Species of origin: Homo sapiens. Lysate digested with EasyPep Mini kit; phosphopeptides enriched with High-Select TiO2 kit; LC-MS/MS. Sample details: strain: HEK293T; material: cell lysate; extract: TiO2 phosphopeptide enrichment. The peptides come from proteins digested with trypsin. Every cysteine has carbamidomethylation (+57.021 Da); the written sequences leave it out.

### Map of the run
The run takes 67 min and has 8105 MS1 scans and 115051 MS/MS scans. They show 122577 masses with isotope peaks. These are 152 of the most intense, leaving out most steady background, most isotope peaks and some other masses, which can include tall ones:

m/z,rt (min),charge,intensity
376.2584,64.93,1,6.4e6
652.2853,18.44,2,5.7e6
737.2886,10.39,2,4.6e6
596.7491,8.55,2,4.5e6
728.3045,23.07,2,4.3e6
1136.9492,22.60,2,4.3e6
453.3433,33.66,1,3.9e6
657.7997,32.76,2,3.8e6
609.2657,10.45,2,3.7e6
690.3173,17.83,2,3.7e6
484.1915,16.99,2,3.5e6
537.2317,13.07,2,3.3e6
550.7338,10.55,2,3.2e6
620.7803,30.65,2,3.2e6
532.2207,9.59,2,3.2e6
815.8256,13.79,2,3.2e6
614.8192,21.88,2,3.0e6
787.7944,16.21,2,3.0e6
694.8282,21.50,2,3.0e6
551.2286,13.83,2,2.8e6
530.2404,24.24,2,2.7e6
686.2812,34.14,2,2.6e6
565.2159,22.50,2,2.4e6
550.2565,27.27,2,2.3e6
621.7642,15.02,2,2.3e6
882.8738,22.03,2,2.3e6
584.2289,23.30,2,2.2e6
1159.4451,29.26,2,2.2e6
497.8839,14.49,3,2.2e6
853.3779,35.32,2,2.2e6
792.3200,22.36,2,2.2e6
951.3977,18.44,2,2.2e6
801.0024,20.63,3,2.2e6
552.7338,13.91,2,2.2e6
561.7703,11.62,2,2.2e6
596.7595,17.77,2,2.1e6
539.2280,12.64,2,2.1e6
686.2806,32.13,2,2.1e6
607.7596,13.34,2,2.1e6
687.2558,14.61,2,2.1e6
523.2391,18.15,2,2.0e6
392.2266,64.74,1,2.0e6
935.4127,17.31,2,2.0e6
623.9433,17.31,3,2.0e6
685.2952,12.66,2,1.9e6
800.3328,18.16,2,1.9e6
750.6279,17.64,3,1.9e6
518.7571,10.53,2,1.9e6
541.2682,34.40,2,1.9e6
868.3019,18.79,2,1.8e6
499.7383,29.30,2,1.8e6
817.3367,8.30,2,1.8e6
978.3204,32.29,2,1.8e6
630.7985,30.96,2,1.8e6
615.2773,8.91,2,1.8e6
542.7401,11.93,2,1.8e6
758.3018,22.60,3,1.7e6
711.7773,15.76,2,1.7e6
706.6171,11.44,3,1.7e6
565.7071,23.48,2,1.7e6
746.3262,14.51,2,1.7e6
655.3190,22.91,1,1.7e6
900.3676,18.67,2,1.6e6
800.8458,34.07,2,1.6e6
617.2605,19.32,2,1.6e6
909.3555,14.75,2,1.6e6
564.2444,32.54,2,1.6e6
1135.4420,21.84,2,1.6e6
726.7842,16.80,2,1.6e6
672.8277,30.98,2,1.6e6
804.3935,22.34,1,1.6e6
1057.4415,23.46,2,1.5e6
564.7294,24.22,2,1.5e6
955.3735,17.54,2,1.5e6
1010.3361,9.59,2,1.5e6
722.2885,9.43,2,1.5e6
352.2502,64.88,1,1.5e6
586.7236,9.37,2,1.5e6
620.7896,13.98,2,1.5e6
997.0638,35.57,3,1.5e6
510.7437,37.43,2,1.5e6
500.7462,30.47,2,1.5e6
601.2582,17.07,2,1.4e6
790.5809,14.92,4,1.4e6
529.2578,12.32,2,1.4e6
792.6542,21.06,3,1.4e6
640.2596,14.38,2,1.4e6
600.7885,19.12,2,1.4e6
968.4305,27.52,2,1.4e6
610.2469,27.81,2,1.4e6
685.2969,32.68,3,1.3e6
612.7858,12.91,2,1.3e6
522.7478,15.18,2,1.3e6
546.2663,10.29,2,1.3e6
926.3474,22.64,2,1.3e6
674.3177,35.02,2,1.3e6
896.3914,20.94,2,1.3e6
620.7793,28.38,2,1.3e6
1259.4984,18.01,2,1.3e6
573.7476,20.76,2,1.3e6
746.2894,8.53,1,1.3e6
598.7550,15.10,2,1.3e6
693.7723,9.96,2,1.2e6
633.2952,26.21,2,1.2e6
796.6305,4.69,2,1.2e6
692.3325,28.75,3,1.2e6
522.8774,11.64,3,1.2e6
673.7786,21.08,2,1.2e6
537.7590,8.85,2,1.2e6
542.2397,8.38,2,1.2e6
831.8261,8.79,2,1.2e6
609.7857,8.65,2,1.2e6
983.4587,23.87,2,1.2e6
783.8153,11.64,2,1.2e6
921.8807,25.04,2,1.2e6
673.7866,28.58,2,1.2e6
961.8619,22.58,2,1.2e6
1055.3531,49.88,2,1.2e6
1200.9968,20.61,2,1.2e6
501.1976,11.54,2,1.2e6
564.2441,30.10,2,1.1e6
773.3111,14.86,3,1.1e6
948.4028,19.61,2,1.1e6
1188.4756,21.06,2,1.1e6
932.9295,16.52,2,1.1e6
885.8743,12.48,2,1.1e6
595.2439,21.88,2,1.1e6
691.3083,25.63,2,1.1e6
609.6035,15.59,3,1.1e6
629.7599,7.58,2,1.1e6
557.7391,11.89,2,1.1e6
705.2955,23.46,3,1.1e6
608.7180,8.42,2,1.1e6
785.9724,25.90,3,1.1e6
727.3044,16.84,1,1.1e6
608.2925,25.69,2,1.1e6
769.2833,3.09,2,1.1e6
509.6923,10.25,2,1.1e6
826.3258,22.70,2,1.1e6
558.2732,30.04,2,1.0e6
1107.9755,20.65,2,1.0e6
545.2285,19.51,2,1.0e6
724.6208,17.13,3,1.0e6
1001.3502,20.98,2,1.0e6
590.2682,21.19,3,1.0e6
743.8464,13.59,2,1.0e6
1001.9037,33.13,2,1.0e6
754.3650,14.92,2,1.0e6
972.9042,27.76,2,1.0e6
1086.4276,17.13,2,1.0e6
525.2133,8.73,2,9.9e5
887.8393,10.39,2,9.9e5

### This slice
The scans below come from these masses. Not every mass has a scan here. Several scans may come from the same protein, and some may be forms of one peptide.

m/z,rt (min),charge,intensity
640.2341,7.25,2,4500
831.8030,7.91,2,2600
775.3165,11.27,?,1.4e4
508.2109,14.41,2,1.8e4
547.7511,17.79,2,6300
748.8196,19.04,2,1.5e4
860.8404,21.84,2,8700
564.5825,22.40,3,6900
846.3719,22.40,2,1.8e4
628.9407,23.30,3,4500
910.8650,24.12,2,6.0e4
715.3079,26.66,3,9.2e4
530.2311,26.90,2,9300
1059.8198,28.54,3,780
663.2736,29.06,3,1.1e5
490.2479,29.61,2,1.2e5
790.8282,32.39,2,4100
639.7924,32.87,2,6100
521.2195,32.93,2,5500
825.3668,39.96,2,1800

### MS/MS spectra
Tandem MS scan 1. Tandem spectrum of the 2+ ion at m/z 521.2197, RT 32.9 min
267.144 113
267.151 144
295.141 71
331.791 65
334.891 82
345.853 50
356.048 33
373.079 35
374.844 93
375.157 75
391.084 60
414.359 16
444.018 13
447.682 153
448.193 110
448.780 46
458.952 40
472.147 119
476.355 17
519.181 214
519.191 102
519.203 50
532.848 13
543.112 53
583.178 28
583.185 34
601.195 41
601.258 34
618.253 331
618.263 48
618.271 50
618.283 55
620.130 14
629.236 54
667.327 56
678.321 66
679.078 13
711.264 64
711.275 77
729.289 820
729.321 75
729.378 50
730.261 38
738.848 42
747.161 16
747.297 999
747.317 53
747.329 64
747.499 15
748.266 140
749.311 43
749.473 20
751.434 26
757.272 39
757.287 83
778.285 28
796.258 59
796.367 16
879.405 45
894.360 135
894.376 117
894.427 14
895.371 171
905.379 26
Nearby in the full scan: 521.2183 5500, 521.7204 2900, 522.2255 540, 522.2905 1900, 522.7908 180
ID: FFEVY(ph)EK (firm, 98%)
Protein: Serine/threonine-protein kinase Nek1 (NEK1, Q96PY6)
Annotated peaks:
m/z 519.181: y3
m/z 618.253: y4
m/z 747.297: y5
m/z 894.360: y6
m/z 447.682: y6++
m/z 295.141: b2
m/z 729.289: y5-H2O
m/z 730.261: y5-NH3
m/z 748.266: b5-H2O
m/z 267.151: a2
m/z 373.079: int(Y(ph)E)
m/z 472.147: int(EVY(ph))

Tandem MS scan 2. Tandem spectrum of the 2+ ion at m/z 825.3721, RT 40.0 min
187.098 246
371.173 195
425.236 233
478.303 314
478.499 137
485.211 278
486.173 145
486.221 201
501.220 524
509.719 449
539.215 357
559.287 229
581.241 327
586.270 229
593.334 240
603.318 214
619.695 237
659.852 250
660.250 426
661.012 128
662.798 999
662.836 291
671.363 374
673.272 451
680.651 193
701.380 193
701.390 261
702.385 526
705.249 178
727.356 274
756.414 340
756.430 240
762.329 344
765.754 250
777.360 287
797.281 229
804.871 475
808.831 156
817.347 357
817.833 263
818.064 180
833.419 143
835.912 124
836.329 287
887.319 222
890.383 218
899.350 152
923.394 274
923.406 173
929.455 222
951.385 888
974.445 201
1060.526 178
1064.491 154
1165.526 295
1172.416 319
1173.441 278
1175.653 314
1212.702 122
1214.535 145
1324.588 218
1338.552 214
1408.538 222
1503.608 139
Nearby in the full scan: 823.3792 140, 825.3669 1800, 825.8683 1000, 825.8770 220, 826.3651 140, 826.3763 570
ID: KIY(ph)EIY(ph)SDFALK (firm, 98%)
Protein: Trafficking protein particle complex subunit 4 (TRAPPC4, Q9Y296)
Annotated peaks:
m/z 478.303: y4
m/z 593.334: y5
m/z 923.394: y7
m/z 1165.526: y9
m/z 1408.538: y10
m/z 485.211: b3
m/z 727.356: b5
m/z 1172.416: b8
m/z 660.250: b9++
m/z 1503.608: b11

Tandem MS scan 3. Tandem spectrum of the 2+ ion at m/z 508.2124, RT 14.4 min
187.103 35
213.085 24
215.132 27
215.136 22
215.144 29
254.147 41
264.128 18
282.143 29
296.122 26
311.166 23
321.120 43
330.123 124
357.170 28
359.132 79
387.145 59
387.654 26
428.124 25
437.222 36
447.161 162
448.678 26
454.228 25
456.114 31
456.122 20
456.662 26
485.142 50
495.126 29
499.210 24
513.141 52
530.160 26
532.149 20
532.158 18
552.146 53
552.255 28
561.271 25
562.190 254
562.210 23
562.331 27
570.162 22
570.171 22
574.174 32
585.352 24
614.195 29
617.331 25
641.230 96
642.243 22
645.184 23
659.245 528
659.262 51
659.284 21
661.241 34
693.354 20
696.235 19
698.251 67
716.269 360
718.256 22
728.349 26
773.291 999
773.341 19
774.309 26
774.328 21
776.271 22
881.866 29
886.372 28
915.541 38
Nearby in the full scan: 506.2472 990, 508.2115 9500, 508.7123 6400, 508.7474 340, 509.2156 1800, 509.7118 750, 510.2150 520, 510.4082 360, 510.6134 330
ID: ELGGPDY(ph)GK (firm, 99%)
Protein: Pre-mRNA-splicing factor ISY1 homolog (ISY1, Q9ULR0)
Annotated peaks:
m/z 447.161: y3
m/z 562.190: y4
m/z 659.245: y5
m/z 330.123: y5++
m/z 716.269: y6
m/z 773.291: y7
m/z 387.145: y7++
m/z 886.372: y8
m/z 357.170: b4
m/z 454.228: b5
m/z 641.230: y5-H2O
m/z 321.120: y5-H2O++
m/z 698.251: y6-H2O
m/z 282.143: b3-H2O
m/z 215.136: a2
m/z 499.210: precursor-H2O++
m/z 213.085: int(PD)
m/z 456.114: int(PDY(ph))
m/z 513.141: int(GPDY(ph))

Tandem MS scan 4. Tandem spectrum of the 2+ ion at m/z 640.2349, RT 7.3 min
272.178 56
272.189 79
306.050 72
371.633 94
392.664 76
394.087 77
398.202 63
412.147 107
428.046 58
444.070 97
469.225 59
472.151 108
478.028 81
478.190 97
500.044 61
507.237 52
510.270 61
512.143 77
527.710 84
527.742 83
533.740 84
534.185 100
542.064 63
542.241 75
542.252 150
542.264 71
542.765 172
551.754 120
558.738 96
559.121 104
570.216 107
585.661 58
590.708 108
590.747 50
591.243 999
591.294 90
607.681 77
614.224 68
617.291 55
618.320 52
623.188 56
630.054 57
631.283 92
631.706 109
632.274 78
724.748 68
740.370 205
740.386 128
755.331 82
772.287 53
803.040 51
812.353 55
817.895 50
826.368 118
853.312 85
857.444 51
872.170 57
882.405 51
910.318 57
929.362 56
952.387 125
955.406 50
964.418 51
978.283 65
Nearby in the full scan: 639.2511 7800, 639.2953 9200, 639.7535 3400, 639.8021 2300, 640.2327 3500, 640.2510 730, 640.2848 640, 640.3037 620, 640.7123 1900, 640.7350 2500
ID: KEAS(ph)S(ph)SEEPR (fair, 80%); or KEAS(ph)SS(ph)EEPR (speculative, 10%)
Same sequence; the site is what is uncertain.
Protein: NK-tumor recognition protein (NKTR, P30414)
Annotated peaks for the leading candidate:
m/z 617.291: y5
m/z 853.312: y7-H3PO4
m/z 398.202: b4-H3PO4
m/z 910.318: b8-H3PO4
m/z 591.243: precursor-H3PO4++

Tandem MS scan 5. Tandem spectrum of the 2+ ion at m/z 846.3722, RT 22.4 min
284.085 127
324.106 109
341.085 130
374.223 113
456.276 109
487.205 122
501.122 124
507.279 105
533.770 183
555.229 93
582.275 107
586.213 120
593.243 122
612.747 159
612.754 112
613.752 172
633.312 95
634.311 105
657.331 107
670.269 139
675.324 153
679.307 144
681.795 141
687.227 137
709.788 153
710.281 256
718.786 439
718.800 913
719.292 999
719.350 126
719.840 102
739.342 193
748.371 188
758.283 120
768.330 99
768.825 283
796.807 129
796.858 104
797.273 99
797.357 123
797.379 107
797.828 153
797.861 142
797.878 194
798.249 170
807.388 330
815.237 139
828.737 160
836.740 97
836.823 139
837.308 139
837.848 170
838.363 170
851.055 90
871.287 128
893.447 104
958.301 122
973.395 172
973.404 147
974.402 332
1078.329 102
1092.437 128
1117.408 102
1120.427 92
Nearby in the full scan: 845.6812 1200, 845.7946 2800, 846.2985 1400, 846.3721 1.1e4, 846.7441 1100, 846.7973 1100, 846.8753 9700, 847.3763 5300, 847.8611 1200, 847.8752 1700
ID: GVVPDNHPY(ph)CVGAAR (good, 90%)
Protein: 2-hydroxyacyl-CoA lyase 1 (HACL1, Q9UJ83)
Annotated peaks:
m/z 633.312: y6
m/z 973.395: y8
m/z 487.205: y8++
m/z 612.754: y10++
m/z 670.269: y11++
m/z 718.786: y12++
m/z 768.330: y13++
m/z 719.350: b7
m/z 709.788: y12-H2O++
m/z 710.281: y12-NH3++
m/z 797.379: precursor-H3PO4++
m/z 837.848: precursor-NH3++
m/z 797.878: precursor-H3PO4++ 13C

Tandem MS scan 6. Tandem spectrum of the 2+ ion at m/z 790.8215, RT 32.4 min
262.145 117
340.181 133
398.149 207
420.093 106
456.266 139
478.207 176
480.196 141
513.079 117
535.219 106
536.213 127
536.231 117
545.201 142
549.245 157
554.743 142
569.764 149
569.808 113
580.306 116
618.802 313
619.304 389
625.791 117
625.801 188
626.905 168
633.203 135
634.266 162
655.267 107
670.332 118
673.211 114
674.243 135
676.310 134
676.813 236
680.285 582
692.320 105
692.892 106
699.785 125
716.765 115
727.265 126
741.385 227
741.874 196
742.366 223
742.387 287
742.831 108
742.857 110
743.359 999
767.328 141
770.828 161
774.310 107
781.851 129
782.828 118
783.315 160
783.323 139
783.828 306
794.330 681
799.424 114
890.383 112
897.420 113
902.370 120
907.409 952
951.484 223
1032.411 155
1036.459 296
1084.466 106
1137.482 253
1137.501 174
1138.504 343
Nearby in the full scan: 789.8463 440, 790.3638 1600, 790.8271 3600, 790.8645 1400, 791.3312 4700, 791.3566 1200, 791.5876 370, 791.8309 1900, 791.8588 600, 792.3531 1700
ID: YS(ph)LTELNMAGCNK (tentative, 50%); or Y(ph)SLTELNMAGCNK (tentative, 40%)
Same sequence; the site is what is uncertain.
Protein: Lysine-specific demethylase 2A (KDM2A, Q9Y2K7)
Annotated peaks for the leading candidate:
m/z 478.207: y4
m/z 549.245: y5
m/z 680.285: y6
m/z 794.330: y7
m/z 907.409: y8
m/z 1036.459: y9
m/z 1137.501: y10
m/z 625.801: y11++
m/z 545.201: b4
m/z 674.243: b5
m/z 1032.411: b8
m/z 890.383: y8-NH3

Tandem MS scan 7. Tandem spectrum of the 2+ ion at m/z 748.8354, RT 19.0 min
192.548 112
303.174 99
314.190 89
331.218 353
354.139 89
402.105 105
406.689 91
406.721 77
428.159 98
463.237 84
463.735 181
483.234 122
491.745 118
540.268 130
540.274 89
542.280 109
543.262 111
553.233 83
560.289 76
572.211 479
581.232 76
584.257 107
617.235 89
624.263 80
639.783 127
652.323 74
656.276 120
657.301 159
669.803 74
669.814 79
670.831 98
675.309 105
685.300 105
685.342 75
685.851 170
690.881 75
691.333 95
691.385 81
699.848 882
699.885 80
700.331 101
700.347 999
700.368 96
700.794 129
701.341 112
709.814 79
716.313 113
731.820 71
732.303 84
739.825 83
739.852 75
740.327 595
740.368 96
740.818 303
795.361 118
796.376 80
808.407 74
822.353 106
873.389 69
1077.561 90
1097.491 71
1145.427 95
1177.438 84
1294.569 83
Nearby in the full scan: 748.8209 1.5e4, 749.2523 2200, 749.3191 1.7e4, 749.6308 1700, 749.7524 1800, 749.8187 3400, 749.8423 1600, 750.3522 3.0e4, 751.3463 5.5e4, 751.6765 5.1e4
ID: SAY(ph)LGLHDNDRR (firm, 98%)
Protein: Putative RNA-binding protein Luc7-like 2 (LUC7L2, Q9Y383) (or a close relative)
Annotated peaks:
m/z 331.218: y2
m/z 560.289: y4
m/z 675.309: y5
m/z 406.689: y6++
m/z 463.237: y7++
m/z 491.745: y8++
m/z 669.803: y10++
m/z 402.105: b3
m/z 572.211: b5
m/z 685.300: b6
m/z 822.353: b7
m/z 314.190: y2-NH3
m/z 542.280: y4-H2O
m/z 543.262: y4-NH3
m/z 657.301: y5-H2O
m/z 795.361: y6-NH3
m/z 483.234: y8-NH3++
m/z 1077.561: y9-H2O
m/z 699.848: precursor-H3PO4++
m/z 739.825: precursor-H2O++
m/z 740.327: precursor-NH3++
m/z 428.159: int(AY(ph)L)
m/z 700.347: precursor-H3PO4++ 13C

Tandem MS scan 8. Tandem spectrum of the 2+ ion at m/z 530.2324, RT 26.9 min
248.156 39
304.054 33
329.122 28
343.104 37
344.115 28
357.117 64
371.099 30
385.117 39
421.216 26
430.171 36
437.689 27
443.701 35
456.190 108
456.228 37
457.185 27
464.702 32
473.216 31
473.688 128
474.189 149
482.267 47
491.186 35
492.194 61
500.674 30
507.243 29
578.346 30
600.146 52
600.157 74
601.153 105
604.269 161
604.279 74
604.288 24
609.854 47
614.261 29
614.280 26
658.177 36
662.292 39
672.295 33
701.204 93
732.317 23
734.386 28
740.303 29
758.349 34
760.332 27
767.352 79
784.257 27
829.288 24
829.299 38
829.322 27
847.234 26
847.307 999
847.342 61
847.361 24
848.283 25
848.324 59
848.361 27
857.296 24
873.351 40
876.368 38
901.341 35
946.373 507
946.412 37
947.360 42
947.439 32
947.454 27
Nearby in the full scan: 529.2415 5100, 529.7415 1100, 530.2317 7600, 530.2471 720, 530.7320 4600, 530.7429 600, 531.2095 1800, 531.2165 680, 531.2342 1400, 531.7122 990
ID: IVY(ph)LY(ph)TK (firm, 99%)
Protein: Large ribosomal subunit protein eL34 (RPL34, P49207)
Annotated peaks:
m/z 248.156: y2
m/z 491.186: y3
m/z 604.279: y4
m/z 847.307: y5
m/z 946.373: y6
m/z 473.688: y6++
m/z 456.190: b3
m/z 829.288: y5-H2O
m/z 343.104: int(VY(ph))
m/z 474.189: y6++ 13C

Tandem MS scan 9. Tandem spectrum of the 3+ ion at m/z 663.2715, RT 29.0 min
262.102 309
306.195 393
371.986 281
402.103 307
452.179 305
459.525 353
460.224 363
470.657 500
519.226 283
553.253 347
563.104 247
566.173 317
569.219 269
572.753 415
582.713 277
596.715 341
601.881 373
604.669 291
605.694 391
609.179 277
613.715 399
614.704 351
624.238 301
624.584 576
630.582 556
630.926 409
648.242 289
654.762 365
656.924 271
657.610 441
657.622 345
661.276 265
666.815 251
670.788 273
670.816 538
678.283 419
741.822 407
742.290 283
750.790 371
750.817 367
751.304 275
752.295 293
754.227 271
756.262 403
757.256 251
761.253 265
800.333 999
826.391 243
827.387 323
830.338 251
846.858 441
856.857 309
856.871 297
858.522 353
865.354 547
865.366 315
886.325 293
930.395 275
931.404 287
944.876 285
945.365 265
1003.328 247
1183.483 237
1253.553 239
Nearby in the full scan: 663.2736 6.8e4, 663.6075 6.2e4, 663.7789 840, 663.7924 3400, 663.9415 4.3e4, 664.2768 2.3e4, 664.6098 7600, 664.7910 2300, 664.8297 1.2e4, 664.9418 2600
ID: VCEVCSAY(ph)LGLHDNDR (good, 90%)
Protein: Putative RNA-binding protein Luc7-like 2 (LUC7L2, Q9Y383) (or a close relative)
Annotated peaks:
m/z 519.226: y4
m/z 826.391: y7
m/z 1253.553: y10
m/z 670.788: y11++
m/z 750.790: y12++
m/z 800.333: y13++
m/z 944.876: y15++
m/z 648.242: b5
m/z 742.290: y12-NH3++
m/z 657.610: precursor-NH3+++

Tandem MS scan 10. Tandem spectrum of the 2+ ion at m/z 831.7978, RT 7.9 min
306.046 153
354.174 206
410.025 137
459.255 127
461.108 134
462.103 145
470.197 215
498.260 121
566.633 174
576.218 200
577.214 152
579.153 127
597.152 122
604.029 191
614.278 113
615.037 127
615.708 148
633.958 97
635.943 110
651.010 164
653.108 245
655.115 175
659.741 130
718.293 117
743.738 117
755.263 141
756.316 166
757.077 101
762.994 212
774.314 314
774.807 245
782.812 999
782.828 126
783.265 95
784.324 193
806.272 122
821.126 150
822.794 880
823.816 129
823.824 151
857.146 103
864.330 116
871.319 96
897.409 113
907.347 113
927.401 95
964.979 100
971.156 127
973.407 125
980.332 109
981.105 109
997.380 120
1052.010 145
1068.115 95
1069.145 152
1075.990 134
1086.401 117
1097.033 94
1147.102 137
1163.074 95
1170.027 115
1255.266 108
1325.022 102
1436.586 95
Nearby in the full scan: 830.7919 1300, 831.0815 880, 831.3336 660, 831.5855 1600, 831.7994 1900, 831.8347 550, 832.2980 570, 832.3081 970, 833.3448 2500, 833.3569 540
ID: EKNS(ph)ES(ph)DQSTYSK (speculative, 30%); or EKNS(ph)ESDQS(ph)TYSK (speculative, 30%); or EKNSES(ph)DQS(ph)TYSK (speculative, 10%); or EKNS(ph)ESDQSTYS(ph)K (speculative, 5%)
Same sequence; the site is what is uncertain.
Protein: NK-tumor recognition protein (NKTR, P30414), if the peptide is right
Annotated peaks for the leading candidate:
m/z 498.260: y4
m/z 897.409: y8-H3PO4
m/z 718.293: y12-H3PO4++
m/z 354.174: b3-H2O
m/z 980.332: b8-H3PO4
m/z 782.812: precursor-H3PO4++
m/z 822.794: precursor-H2O++

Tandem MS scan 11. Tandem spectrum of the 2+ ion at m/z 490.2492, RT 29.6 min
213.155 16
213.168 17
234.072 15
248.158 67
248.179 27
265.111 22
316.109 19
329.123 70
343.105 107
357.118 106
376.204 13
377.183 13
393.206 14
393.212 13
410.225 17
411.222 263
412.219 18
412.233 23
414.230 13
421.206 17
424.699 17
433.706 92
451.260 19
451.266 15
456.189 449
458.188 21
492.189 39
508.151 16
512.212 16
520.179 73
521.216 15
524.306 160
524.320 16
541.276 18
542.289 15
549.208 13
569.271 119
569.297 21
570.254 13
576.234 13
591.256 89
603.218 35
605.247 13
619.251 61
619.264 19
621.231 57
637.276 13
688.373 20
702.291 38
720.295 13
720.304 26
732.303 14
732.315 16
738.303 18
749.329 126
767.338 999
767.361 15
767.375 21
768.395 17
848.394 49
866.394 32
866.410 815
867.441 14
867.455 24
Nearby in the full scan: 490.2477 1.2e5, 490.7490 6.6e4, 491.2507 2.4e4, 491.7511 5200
Against scan 8, this peptide measures about 79.97 Da lighter. Shared peaks include scan 8's b3 and y2. Shifted by that mass, divided by the ion's charge: that scan's y3 to 411.222, y4 to 524.306, y5 to 767.338, y6 to 866.410, y6++ to 433.706.
ID: IVY(ph)LYTK (firm, 99%)
Protein: Large ribosomal subunit protein eL34 (RPL34, P49207)
Annotated peaks:
m/z 248.158: y2
m/z 411.222: y3
m/z 524.306: y4
m/z 767.338: y5
m/z 866.410: y6
m/z 433.706: y6++
m/z 456.189: b3
m/z 569.271: b4
m/z 393.212: y3-H2O
m/z 749.329: y5-H2O
m/z 848.394: y6-H2O
m/z 424.699: y6-H2O++
m/z 541.276: a4
m/z 329.123: int(Y(ph)L-CO)
m/z 343.105: int(VY(ph))
m/z 357.118: int(Y(ph)L)
m/z 520.179: int(Y(ph)LY)
m/z 619.251: int(VY(ph)LY)
m/z 621.231: int(Y(ph)LYT)

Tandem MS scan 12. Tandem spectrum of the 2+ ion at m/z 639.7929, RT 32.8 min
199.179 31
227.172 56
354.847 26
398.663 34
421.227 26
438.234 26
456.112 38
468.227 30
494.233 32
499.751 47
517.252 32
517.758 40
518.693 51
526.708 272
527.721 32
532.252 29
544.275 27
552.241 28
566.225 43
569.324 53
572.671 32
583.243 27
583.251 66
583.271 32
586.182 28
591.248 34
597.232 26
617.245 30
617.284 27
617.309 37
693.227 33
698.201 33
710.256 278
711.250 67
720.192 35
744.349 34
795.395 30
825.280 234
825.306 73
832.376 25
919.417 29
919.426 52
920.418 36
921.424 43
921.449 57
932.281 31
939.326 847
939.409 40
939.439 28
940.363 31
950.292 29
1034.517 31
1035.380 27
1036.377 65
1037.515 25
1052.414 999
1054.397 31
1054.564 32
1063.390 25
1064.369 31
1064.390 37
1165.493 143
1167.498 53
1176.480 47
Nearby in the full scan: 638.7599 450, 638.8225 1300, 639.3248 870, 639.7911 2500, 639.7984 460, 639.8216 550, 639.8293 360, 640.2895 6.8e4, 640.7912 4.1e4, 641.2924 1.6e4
ID: ILLNDY(ph)EYR (tentative, 50%); or ILLNDYEY(ph)R (tentative, 50%)
Same sequence; the site is what is uncertain.
Protein: Afadin- and alpha-actinin-binding protein (SSX2IP, Q9Y2D8)
Annotated peaks for the leading candidate:
m/z 710.256: y4
m/z 825.280: y5
m/z 939.326: y6
m/z 1052.414: y7
m/z 526.708: y7++
m/z 1165.493: y8
m/z 583.251: y8++
m/z 569.324: b5
m/z 693.227: y4-NH3
m/z 1035.380: y7-NH3
m/z 199.179: a2

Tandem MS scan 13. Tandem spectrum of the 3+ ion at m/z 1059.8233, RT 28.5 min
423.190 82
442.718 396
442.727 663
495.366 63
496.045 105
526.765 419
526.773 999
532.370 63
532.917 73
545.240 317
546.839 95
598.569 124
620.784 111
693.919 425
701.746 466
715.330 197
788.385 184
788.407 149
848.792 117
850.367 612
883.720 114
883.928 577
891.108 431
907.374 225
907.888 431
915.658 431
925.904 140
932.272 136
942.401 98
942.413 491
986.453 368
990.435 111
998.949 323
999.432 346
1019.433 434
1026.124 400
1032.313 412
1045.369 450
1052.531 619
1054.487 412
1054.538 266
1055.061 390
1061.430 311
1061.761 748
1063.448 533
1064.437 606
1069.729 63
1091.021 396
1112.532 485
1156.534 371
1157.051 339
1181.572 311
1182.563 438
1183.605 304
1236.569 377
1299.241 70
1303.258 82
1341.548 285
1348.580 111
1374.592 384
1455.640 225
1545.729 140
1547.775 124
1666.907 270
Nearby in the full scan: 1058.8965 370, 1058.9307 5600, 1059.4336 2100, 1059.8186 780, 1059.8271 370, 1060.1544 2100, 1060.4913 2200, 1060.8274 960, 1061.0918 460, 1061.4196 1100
ID: GEGESPPVNGTDEAAGATGDAIEPAPPSQGAEAK (tentative, 60%)
Protein: MARCKS-related protein (MARCKSL1, P49006), if the peptide is right
Annotated peaks:
m/z 442.727: y9++
m/z 1052.531: y11
m/z 526.773: y11++
m/z 1181.572: y12
m/z 883.928: y19++
m/z 850.367: b9-NH3
m/z 907.374: b10-NH3

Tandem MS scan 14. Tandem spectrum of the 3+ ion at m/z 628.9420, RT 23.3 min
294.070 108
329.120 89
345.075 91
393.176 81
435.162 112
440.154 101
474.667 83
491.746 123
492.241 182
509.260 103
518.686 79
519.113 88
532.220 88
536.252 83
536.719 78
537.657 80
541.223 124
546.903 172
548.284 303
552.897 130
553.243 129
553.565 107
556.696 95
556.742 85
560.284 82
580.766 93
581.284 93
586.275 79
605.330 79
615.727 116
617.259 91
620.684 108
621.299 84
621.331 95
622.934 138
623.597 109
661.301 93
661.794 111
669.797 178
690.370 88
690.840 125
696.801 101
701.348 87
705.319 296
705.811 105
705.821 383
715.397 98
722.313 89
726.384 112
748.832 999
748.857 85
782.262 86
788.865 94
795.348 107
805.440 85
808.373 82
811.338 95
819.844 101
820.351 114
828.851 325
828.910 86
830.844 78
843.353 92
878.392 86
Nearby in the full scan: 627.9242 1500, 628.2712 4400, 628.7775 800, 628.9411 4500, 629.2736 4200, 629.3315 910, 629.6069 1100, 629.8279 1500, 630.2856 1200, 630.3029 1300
Against scan 7, the neutral mass is about 388.15 Da heavier. Shared peaks include that scan's y4, y8++ and y10++.
ID: EVCSAY(ph)LGLHDNDRR (firm, 99%)
Protein: Putative RNA-binding protein Luc7-like 2 (LUC7L2, Q9Y383) (or a close relative)
Annotated peaks:
m/z 560.284: y4
m/z 491.746: y8++
m/z 548.284: y9++
m/z 669.797: y10++
m/z 705.319: y11++
m/z 748.832: y12++
m/z 828.851: y13++
m/z 878.392: y14++
m/z 795.348: y6-NH3
m/z 696.801: y11-NH3++
m/z 819.844: y13-H2O++
m/z 820.351: y13-NH3++
m/z 622.934: precursor-H2O+++
m/z 705.821: y11++ 13C

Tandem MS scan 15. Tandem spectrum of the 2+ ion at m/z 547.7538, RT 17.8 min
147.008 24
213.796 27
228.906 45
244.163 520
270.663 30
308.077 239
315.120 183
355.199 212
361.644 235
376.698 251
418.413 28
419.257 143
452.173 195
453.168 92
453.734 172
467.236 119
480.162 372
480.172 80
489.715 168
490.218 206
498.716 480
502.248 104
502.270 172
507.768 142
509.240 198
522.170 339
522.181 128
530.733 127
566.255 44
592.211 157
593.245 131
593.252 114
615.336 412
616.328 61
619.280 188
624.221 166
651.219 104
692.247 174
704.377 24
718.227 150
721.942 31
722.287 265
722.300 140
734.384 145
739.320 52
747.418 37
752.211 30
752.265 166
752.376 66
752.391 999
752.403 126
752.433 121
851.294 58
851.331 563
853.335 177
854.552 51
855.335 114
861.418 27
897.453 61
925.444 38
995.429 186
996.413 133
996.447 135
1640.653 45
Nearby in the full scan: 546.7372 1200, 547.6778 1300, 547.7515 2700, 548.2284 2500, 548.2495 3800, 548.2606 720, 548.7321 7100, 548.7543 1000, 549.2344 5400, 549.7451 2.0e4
ID: VY(ph)HLEEPK (firm, 99%)
Protein: Ribosomal oxygenase 1 (RIOX1, Q9H6W3)
Annotated peaks:
m/z 244.163: y2
m/z 502.248: y4
m/z 615.336: y5
m/z 752.391: y6
m/z 376.698: y6++
m/z 480.162: b3
m/z 593.245: b4
m/z 722.287: b5
m/z 361.644: b5++
m/z 851.331: b6
m/z 355.199: y3-H2O
m/z 734.384: y6-H2O

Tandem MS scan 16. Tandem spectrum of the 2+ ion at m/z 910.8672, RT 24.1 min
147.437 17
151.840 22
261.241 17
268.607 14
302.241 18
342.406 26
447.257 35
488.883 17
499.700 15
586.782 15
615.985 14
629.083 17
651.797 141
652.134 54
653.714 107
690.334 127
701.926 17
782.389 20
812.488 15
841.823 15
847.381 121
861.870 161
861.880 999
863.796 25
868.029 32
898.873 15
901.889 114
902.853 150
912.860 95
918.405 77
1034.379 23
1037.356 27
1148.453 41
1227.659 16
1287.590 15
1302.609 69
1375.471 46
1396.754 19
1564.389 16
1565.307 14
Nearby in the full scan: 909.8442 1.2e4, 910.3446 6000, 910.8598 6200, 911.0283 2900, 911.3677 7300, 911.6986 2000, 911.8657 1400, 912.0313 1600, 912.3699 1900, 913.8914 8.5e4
ID: RYEDDGIS(ph)DDEIEGK (good, 90%)
Protein: Lysine-specific demethylase 2A (KDM2A, Q9Y2K7)
Annotated peaks:
m/z 690.334: y6
m/z 1375.471: b11
m/z 918.405: b8-H3PO4
m/z 1148.453: b10-H3PO4
m/z 861.880: precursor-H3PO4++

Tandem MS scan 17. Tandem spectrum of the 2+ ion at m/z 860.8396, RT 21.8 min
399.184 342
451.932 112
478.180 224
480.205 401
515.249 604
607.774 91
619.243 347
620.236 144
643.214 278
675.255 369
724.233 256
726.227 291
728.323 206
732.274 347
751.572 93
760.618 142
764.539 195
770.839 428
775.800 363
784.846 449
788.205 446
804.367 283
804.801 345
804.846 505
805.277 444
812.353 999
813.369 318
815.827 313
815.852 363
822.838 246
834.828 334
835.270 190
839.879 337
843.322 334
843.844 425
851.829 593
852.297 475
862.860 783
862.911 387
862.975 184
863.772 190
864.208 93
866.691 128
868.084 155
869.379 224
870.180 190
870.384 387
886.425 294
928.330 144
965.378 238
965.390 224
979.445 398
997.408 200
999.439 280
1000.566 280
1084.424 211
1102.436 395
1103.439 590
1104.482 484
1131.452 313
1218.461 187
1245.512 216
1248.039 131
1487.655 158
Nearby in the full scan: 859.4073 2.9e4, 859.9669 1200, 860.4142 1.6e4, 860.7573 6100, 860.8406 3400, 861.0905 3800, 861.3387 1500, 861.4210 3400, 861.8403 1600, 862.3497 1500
ID: LGSDMDHLQSCY(ph)SK (good, 90%)
Protein: Afadin- and alpha-actinin-binding protein (SSX2IP, Q9Y2D8)
Annotated peaks:
m/z 724.233: y5
m/z 852.297: y6
m/z 965.378: y7
m/z 1102.436: y8
m/z 732.274: y11++
m/z 775.800: y12++
m/z 619.243: b6
m/z 869.379: b8
m/z 835.270: y6-NH3
m/z 1084.424: y8-H2O
m/z 979.445: b9-H2O
m/z 851.829: precursor-H2O++

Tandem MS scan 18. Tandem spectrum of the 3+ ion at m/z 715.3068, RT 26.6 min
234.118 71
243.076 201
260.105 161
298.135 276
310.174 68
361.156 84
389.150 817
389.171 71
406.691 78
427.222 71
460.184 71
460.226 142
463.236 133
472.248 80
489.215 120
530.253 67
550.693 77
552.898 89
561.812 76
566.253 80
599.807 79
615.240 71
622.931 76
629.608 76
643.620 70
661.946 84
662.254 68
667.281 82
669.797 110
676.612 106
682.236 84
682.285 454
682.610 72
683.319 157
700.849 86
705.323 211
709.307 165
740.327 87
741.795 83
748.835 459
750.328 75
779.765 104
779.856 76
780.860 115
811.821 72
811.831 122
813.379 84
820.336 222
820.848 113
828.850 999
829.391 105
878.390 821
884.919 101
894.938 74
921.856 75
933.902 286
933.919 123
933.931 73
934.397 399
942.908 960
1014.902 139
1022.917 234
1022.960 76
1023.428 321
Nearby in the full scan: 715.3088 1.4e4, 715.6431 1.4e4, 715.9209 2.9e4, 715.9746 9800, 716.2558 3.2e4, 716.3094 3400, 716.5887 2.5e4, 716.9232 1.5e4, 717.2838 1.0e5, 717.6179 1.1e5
Against scan 9, the neutral mass is about 156.11 Da heavier. Shifted by that mass, divided by the ion's charge: that scan's y11++ to 748.835 (y12++ here), y12++ to 828.850 (y13++ here), y13++ to 878.390 (y14++ here), y15++ to 1022.917 (y16++ here).
ID: VCEVCSAY(ph)LGLHDNDRR (firm, 99%)
Protein: Putative RNA-binding protein Luc7-like 2 (LUC7L2, Q9Y383) (or a close relative)
Annotated peaks:
m/z 406.691: y6++
m/z 463.236: y7++
m/z 669.797: y10++
m/z 705.323: y11++
m/z 748.835: y12++
m/z 828.850: y13++
m/z 878.390: y14++
m/z 942.908: y15++
m/z 1022.917: y16++
m/z 682.285: y16+++
m/z 260.105: b2
m/z 389.150: b3
m/z 740.327: y12-NH3++
m/z 820.336: y13-NH3++
m/z 933.902: y15-H2O++
m/z 934.397: y15-NH3++
m/z 361.156: a3
m/z 709.307: precursor-H2O+++

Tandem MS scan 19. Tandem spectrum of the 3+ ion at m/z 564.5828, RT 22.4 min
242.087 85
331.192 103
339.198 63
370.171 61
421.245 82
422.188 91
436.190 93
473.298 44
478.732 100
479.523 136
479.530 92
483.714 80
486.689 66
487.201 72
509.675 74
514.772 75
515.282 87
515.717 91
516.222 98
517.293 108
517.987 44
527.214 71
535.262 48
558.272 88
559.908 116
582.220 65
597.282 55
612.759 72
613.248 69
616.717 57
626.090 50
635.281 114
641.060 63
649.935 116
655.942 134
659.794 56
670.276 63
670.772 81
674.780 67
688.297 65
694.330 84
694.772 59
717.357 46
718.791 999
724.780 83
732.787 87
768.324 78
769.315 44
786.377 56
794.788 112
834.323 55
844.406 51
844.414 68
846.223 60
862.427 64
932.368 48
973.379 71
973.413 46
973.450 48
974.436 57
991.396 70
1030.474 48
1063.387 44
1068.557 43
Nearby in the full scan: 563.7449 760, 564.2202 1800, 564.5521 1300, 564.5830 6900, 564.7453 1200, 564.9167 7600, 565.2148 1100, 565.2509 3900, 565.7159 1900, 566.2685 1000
Same neutral mass as scan 5, at another charge and at about the same time. Recurring here: scan 5's y8, y8++, y10++, y11++, y12++ and y13++.
ID: GVVPDNHPY(ph)CVGAAR (good, 90%)
Protein: 2-hydroxyacyl-CoA lyase 1 (HACL1, Q9UJ83)
Annotated peaks:
m/z 973.379: y8
m/z 487.201: y8++
m/z 612.759: y10++
m/z 670.276: y11++
m/z 718.791: y12++
m/z 479.530: y12+++
m/z 768.324: y13++
m/z 670.772: y11++ 13C

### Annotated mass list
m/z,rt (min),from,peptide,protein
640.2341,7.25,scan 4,KEAS(ph)S(ph)SEEPR (site uncertain),NKTR
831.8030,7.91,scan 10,EKNS(ph)ES(ph)DQSTYSK (only a guess),"NKTR, if the peptide is right"
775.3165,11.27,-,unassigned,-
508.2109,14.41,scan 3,ELGGPDY(ph)GK,ISY1
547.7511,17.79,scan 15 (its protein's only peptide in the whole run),VY(ph)HLEEPK,RIOX1 (rests on one peptide)
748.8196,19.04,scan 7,SAY(ph)LGLHDNDRR,LUC7L2 (or a close relative)
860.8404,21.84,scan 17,LGSDMDHLQSCY(ph)SK,SSX2IP
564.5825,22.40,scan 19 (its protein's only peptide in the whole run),GVVPDNHPY(ph)CVGAAR,HACL1 (rests on one peptide)
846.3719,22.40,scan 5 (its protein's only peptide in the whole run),GVVPDNHPY(ph)CVGAAR,HACL1 (rests on one peptide)
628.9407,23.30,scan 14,EVCSAY(ph)LGLHDNDRR,LUC7L2 (or a close relative)
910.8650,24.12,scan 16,RYEDDGIS(ph)DDEIEGK,KDM2A
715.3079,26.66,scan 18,VCEVCSAY(ph)LGLHDNDRR,LUC7L2 (or a close relative)
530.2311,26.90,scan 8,IVY(ph)LY(ph)TK,RPL34
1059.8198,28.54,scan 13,GEGESPPVNGTDEAAGATGDAIEPAPPSQGAEAK (uncertain),"MARCKSL1, if the peptide is right"
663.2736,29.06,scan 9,VCEVCSAY(ph)LGLHDNDR,LUC7L2 (or a close relative)
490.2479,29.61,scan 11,IVY(ph)LYTK,RPL34
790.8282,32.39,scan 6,YS(ph)LTELNMAGCNK (site uncertain),KDM2A
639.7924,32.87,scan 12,ILLNDY(ph)EYR (site uncertain),SSX2IP
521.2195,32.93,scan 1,FFEVY(ph)EK,NEK1
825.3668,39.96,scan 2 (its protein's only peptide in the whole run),KIY(ph)EIY(ph)SDFALK,TRAPPC4 (rests on one peptide)

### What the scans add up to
- Scans 6 and 16: 2 peptides of Lysine-specific demethylase 2A (KDM2A, Q9Y2K7). These scans cover residues 21-35 and 1094-1106 of its 1162 residues.
- Scans 7, 9, 14 and 18: 4 peptides of Putative RNA-binding protein Luc7-like 2 (LUC7L2, Q9Y383). These scans cover residues 189-205 of its 392 residues. Each could also come from a close relative.
- Scans 12 and 17: 2 peptides of Afadin- and alpha-actinin-binding protein (SSX2IP, Q9Y2D8). These scans cover residues 127-140 and 258-266 of its 614 residues.